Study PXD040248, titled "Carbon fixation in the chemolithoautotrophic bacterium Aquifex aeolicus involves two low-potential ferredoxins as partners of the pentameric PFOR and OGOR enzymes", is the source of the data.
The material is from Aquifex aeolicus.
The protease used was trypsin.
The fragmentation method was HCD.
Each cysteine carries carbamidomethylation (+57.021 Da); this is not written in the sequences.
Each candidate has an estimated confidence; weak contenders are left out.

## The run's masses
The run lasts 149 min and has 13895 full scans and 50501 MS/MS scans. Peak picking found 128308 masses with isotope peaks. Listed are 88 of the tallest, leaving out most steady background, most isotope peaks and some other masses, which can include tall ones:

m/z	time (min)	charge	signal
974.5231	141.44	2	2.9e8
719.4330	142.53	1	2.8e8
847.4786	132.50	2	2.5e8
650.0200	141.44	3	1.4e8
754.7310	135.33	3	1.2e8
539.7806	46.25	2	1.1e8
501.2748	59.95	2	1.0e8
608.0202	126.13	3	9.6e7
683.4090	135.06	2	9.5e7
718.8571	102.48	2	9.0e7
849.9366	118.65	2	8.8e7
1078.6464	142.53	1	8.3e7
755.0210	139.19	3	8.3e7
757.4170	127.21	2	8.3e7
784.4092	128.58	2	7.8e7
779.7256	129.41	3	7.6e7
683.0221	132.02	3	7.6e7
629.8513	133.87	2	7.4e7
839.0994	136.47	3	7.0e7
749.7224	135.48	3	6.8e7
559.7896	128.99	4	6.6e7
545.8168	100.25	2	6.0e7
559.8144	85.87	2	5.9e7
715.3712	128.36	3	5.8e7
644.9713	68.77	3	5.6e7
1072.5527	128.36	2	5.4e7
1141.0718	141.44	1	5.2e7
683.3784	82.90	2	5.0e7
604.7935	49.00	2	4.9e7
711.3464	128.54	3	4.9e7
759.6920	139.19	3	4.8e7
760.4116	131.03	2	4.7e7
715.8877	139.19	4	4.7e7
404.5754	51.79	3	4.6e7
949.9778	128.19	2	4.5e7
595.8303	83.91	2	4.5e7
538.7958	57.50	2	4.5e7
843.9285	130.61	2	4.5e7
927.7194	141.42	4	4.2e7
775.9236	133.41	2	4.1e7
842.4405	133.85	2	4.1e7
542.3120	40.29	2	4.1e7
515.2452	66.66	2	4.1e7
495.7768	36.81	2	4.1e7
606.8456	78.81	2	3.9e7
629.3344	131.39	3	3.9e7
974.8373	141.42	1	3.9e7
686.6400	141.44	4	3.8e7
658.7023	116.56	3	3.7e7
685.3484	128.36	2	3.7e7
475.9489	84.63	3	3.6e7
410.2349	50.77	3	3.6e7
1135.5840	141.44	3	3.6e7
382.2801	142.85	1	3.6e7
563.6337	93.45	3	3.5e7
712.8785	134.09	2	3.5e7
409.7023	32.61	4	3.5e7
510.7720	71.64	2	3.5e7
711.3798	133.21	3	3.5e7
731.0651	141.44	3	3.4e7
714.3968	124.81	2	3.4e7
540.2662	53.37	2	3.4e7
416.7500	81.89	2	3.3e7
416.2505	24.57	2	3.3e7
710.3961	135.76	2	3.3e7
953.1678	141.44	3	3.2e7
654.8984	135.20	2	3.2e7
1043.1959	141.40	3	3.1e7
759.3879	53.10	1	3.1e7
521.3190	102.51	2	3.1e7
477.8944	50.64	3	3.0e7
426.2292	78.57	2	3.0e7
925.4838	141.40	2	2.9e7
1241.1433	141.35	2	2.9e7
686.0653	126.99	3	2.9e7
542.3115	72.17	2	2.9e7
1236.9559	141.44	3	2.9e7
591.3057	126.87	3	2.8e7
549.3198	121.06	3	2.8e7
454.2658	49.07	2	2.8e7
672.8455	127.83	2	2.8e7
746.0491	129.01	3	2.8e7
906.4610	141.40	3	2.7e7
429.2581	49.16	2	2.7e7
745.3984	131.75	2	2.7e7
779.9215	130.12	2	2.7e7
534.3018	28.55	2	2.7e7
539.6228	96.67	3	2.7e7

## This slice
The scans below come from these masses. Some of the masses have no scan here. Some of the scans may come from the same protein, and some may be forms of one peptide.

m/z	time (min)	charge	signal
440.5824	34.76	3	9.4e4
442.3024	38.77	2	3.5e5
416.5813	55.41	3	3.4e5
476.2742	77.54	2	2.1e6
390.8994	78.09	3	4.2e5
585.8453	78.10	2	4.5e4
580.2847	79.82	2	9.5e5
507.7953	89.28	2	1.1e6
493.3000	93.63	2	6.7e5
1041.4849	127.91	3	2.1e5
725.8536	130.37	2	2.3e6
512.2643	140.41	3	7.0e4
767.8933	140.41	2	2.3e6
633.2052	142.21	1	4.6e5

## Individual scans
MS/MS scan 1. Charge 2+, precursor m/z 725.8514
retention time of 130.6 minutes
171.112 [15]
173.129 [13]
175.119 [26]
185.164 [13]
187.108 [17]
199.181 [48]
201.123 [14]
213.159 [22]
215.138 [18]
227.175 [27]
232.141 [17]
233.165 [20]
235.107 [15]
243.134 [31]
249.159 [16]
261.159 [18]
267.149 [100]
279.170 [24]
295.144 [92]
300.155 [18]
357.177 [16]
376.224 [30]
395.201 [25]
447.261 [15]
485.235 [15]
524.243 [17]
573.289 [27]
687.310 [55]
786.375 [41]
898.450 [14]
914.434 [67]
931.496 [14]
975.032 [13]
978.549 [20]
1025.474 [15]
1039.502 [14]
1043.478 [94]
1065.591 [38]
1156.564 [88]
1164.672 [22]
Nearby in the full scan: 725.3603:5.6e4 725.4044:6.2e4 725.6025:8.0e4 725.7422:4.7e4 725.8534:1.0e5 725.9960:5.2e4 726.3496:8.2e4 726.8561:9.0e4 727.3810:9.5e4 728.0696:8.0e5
Best hit: FFLEQVYEYGR
Match confidence: very high
Interpreted peaks: 175.12 (y1); 232.14 (y2); 395.20 (y3); 524.24 (y4); 687.31 (y5); 786.38 (y6); 914.43 (y7); 1043.48 (y8); 1156.56 (y9); 295.14 (b2); 1025.47 (y8-H2O); 267.15 (a2); 215.14 (internal-LE-CO); 233.17 (internal-FL-CO); 243.13 (internal-LE); 261.16 (internal-FL); 357.18 (internal-EQV)

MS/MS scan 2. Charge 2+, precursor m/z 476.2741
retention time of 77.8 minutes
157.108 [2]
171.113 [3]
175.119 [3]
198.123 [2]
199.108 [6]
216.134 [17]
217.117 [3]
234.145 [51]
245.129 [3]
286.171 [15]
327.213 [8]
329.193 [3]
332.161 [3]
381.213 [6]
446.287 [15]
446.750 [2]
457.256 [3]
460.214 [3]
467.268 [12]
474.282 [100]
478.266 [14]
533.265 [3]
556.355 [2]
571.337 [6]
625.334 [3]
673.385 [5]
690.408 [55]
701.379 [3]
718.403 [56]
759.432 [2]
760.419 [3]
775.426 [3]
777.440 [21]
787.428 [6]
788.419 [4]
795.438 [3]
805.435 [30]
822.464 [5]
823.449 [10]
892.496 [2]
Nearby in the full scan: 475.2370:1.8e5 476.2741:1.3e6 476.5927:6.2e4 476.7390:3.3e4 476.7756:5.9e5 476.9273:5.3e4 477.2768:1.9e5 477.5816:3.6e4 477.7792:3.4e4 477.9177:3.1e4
Best hit: RGIFPFSK
Match confidence: very high
Interpreted peaks: 234.15 (y2); 381.21 (y3); 478.27 (y4); 625.33 (y5); 795.44 (y7); 327.21 (b3); 474.28 (b4); 571.34 (b5); 286.17 (b5++); 718.40 (b6); 805.44 (b7); 216.13 (y2-H2O); 217.12 (y2-NH3); 457.26 (b4-NH3); 701.38 (b6-NH3); 787.43 (b7-H2O); 446.29 (a4); 690.41 (a6); 777.44 (a7); 467.27 (precursor-H2O++); 171.11 (internal-GI); 245.13 (internal-FP); 332.16 (internal-PFS)

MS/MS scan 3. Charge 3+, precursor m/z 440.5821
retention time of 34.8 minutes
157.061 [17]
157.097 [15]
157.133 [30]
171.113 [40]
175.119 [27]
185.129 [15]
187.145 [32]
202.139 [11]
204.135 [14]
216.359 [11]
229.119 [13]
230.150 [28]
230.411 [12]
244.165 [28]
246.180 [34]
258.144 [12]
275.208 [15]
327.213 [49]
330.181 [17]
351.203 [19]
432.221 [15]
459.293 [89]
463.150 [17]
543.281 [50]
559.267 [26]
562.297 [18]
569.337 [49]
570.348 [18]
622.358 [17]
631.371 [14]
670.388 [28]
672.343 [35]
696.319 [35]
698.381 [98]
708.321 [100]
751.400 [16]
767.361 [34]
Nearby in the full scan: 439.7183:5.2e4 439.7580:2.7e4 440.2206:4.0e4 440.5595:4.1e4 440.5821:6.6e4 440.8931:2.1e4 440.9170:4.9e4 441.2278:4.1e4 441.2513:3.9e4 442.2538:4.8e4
Best hit: RGLIEEYPSKK
Match confidence: very high
Interpreted peaks: 275.21 (y2); 459.29 (y4); 230.15 (y4++); 622.36 (y5); 751.40 (y6); 327.21 (b3); 569.34 (b5); 698.38 (b6); 670.39 (a6)

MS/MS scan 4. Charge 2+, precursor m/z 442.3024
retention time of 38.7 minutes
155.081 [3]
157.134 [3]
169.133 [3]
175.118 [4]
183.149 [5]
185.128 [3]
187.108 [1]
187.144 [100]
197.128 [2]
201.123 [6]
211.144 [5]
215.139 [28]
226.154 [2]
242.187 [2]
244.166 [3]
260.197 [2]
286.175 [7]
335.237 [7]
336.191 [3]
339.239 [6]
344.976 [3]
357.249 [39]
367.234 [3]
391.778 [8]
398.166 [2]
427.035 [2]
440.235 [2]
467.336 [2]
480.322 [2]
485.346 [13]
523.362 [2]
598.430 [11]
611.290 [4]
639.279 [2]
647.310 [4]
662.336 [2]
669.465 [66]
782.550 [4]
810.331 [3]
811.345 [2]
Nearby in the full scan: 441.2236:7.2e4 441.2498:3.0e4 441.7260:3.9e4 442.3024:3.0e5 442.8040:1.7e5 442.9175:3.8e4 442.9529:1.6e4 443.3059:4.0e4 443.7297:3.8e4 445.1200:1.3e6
Best hit: TLAIKPIK
Match confidence: very high
Interpreted peaks: 260.20 (y2); 357.25 (y3); 485.35 (y4); 598.43 (y5); 669.47 (y6); 335.24 (y6++); 782.55 (y7); 391.78 (y7++); 215.14 (b2); 286.18 (b3); 242.19 (y2-H2O); 339.24 (y3-H2O); 467.34 (y4-H2O); 197.13 (b2-H2O); 187.14 (a2); 157.13 (internal-LA-CO); 183.15 (internal-PI-CO); 185.13 (internal-LA); 211.14 (internal-PI); 226.15 (internal-KP)

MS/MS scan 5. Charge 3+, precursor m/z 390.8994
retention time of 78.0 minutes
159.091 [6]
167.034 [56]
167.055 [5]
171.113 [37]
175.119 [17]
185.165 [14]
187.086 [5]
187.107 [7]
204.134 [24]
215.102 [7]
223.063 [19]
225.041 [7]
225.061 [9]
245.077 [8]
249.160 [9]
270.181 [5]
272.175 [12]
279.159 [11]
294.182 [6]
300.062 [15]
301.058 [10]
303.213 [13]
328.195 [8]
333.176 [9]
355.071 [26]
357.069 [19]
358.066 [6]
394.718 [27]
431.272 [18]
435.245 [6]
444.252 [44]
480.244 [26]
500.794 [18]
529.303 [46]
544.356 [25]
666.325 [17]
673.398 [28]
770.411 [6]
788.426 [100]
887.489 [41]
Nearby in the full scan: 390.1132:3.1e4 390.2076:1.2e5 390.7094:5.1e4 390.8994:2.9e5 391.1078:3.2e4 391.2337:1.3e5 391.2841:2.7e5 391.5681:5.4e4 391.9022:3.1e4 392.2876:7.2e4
Best hit: LGLVDELQKR
Match confidence: very high
Interpreted peaks: 175.12 (y1); 303.21 (y2); 431.27 (y3); 544.36 (y4); 673.40 (y5); 788.43 (y6); 394.72 (y6++); 887.49 (y7); 444.25 (y7++); 500.79 (y8++); 529.30 (y9++); 171.11 (b2); 328.20 (y5-H2O++); 770.41 (y6-H2O); 435.25 (y7-H2O++); 187.11 (internal-VD-CO); 215.10 (internal-VD); 245.08 (internal-DE); 270.18 (internal-GLV)

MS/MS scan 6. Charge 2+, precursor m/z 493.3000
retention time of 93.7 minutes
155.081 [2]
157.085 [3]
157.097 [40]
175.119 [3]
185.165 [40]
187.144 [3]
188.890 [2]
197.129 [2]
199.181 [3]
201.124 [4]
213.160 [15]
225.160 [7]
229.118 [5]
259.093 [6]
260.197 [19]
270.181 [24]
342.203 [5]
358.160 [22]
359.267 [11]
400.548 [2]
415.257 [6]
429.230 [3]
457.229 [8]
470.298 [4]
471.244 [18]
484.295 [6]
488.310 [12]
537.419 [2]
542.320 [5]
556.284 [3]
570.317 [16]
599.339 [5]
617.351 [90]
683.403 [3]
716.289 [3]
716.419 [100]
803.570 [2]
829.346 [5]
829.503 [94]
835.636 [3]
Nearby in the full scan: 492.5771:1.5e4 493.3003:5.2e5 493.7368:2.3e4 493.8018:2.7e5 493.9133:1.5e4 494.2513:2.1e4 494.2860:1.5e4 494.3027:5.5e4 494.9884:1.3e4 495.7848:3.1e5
Best hit: GVLVEEVLK
Match confidence: very high
Interpreted peaks: 260.20 (y2); 359.27 (y3); 488.31 (y4); 617.35 (y5); 716.42 (y6); 829.50 (y7); 415.26 (y7++); 157.10 (b2); 270.18 (b3); 470.30 (y4-H2O); 599.34 (y5-H2O); 484.30 (precursor-H2O++); 185.17 (internal-VL-CO); 201.12 (internal-VE-CO); 213.16 (internal-VL); 229.12 (internal-VE); 259.09 (internal-EE); 342.20 (internal-LVE); 358.16 (internal-VEE); 457.23 (internal-VEEV); 471.24 (internal-LVEE)

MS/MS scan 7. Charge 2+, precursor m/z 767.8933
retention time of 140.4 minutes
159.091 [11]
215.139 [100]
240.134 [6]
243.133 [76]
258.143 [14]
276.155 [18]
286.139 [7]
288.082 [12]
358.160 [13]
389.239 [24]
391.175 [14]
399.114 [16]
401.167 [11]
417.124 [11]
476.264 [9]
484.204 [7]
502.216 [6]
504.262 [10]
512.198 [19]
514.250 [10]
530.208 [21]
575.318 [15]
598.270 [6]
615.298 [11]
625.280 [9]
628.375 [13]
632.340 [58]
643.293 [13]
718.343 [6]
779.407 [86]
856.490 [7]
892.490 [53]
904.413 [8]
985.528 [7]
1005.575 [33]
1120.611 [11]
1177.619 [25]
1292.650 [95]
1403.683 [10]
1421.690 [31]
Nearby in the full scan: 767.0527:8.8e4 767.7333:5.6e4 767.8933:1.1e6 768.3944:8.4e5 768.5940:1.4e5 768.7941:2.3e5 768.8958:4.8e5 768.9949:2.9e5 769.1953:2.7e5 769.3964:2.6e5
Best hit: IEDGDLLFGWIEK
Match confidence: very high
Interpreted peaks: 276.16 (y2); 389.24 (y3); 575.32 (y4); 632.34 (y5); 779.41 (y6); 892.49 (y7); 1005.58 (y8); 1120.61 (y9); 1177.62 (y10); 1292.65 (y11); 1421.69 (y12); 243.13 (b2); 358.16 (b3); 530.21 (b5); 643.29 (b6); 258.14 (y2-H2O); 1403.68 (y12-H2O); 512.20 (b5-H2O); 625.28 (b6-H2O); 215.14 (a2); 502.22 (a5); 615.30 (a6); 286.14 (internal-GDL); 288.08 (internal-DGD); 391.18 (internal-FGW); 401.17 (internal-DGDL); 417.12 (internal-EDGD); 504.26 (internal-LFGW); 159.09 (Imm-W)

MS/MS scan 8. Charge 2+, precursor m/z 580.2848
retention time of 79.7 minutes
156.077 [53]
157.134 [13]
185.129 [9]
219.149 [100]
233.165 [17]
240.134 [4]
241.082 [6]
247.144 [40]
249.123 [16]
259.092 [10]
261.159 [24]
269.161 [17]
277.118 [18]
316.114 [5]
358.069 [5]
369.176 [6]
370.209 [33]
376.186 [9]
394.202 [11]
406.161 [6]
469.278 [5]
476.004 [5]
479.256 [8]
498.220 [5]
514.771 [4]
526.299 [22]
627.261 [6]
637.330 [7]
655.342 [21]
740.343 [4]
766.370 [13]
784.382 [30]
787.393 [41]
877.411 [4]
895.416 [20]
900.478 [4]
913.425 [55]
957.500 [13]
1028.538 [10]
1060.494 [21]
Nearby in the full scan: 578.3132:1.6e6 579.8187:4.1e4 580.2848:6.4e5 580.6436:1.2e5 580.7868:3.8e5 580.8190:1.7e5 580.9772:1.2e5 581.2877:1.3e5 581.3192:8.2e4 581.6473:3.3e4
Best hit: VFEEEGVTLH
Match confidence: very high
Interpreted peaks: 156.08 (y1); 269.16 (y2); 370.21 (y3); 469.28 (y4); 526.30 (y5); 655.34 (y6); 784.38 (y7); 913.43 (y8); 1060.49 (y9); 247.14 (b2); 376.19 (b3); 637.33 (y6-H2O); 766.37 (y7-H2O); 895.42 (y8-H2O); 219.15 (a2); 241.08 (internal-EE-H2O); 249.12 (internal-FE-CO); 259.09 (internal-EE); 277.12 (internal-FE); 316.11 (internal-EEG); 406.16 (internal-FEE)

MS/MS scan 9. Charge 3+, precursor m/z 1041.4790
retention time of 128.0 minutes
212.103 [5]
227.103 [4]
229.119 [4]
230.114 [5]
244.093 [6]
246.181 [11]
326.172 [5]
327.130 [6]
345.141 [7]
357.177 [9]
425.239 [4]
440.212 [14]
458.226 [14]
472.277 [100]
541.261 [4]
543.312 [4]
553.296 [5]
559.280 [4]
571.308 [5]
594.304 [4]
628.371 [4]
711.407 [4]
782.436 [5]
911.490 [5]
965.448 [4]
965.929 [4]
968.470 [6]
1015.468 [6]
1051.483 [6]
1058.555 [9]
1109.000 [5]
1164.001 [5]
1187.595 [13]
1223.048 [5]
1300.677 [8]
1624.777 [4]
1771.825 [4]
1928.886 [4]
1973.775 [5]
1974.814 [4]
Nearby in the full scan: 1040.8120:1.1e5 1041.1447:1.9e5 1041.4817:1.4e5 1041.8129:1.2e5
Best hit: unidentified

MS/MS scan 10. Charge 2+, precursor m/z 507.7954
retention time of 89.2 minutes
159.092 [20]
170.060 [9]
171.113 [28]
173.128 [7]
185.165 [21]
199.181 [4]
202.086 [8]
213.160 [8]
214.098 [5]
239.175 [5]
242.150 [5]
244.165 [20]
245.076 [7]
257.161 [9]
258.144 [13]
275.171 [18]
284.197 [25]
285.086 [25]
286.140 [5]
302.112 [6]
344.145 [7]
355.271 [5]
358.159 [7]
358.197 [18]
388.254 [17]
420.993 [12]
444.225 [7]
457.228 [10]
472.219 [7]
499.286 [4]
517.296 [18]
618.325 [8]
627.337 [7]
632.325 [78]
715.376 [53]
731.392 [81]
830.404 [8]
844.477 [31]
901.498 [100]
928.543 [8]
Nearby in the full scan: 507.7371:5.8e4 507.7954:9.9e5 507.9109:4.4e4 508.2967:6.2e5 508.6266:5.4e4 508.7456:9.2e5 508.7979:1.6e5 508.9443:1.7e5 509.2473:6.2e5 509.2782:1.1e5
Relative to scan 5, this peptide measures about 156.10 Da lighter. Recurring here: that scan's b2. Moved by the same mass: that scan's y3 to 275.17 (y2 here), y4 to 388.25 (y3 here), y5 to 517.30 (y4 here), y6 to 632.33 (y5 here), y7 to 731.39 (y6 here).
Best hit: LGLVDELQK
Match confidence: very high
Interpreted peaks: 275.17 (y2); 388.25 (y3); 517.30 (y4); 632.33 (y5); 731.39 (y6); 844.48 (y7); 901.50 (y8); 171.11 (b2); 284.20 (b3); 627.34 (b6); 257.16 (y2-H2O); 258.14 (y2-NH3); 499.29 (precursor-NH3++); 185.17 (internal-LV-CO); 213.16 (internal-LV); 242.15 (internal-LQ); 245.08 (internal-DE); 344.15 (internal-VDE); 358.16 (internal-DEL); 457.23 (internal-LVDE)

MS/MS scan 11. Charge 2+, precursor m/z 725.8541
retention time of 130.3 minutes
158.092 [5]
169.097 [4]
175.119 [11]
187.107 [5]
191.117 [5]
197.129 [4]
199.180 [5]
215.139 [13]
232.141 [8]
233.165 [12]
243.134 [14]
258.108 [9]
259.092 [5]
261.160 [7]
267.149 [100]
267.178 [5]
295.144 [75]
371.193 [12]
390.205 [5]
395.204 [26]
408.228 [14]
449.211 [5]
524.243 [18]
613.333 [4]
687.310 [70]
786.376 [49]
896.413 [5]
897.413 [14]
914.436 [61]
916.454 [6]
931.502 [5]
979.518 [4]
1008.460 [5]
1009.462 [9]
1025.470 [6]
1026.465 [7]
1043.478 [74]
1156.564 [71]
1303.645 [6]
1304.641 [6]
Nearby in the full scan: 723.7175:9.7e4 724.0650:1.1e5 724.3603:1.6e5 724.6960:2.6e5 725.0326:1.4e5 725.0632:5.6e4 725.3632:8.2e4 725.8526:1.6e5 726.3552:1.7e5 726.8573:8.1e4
Same precursor as scan 1 and at about the same time. Shared peaks include scan 1's y2, y3, y4, y5, y6, y7, y8 and y9.
Best hit: FFLEQVYEYGR
Match confidence: very high
Interpreted peaks: 175.12 (y1); 232.14 (y2); 395.20 (y3); 524.24 (y4); 687.31 (y5); 786.38 (y6); 914.44 (y7); 1043.48 (y8); 1156.56 (y9); 295.14 (b2); 408.23 (b3); 158.09 (y1-NH3); 897.41 (y7-NH3); 449.21 (y7-NH3++); 1025.47 (y8-H2O); 267.15 (a2); 215.14 (internal-LE-CO); 233.17 (internal-FL-CO); 243.13 (internal-LE); 258.11 (internal-EQ); 261.16 (internal-FL); 371.19 (internal-LEQ); 390.21 (internal-FLE); 1026.47 (y8-H2O 13C)

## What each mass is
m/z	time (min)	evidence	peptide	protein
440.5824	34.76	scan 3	RGLIEEYPSKK	hdrC
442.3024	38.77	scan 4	TLAIKPIK	hdrC
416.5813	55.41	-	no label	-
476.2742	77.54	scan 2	RGIFPFSK	rpoC
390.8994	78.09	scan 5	LGLVDELQKR	hdrC
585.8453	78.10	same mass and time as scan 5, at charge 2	LGLVDELQKR	hdrC
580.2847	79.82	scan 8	VFEEEGVTLH	hdrC
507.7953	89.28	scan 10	LGLVDELQK	hdrC
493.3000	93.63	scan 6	GVLVEEVLK	hdrC
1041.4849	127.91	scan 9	no label	-
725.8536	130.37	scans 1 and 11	FFLEQVYEYGR	hdrC
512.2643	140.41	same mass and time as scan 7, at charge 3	IEDGDLLFGWIEK	hdrC
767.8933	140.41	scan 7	IEDGDLLFGWIEK	hdrC
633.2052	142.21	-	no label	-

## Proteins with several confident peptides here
- Scans 1, 3, 4, 5, 6, 7, 8, 10 and 11: 8 peptides of Heterodisulfide reductase subunit C (hdrC, O66717). These scans cover residues 94-103, 123-131, 140-150, 154-177, 204-211 and 244-253 of its 253 residues.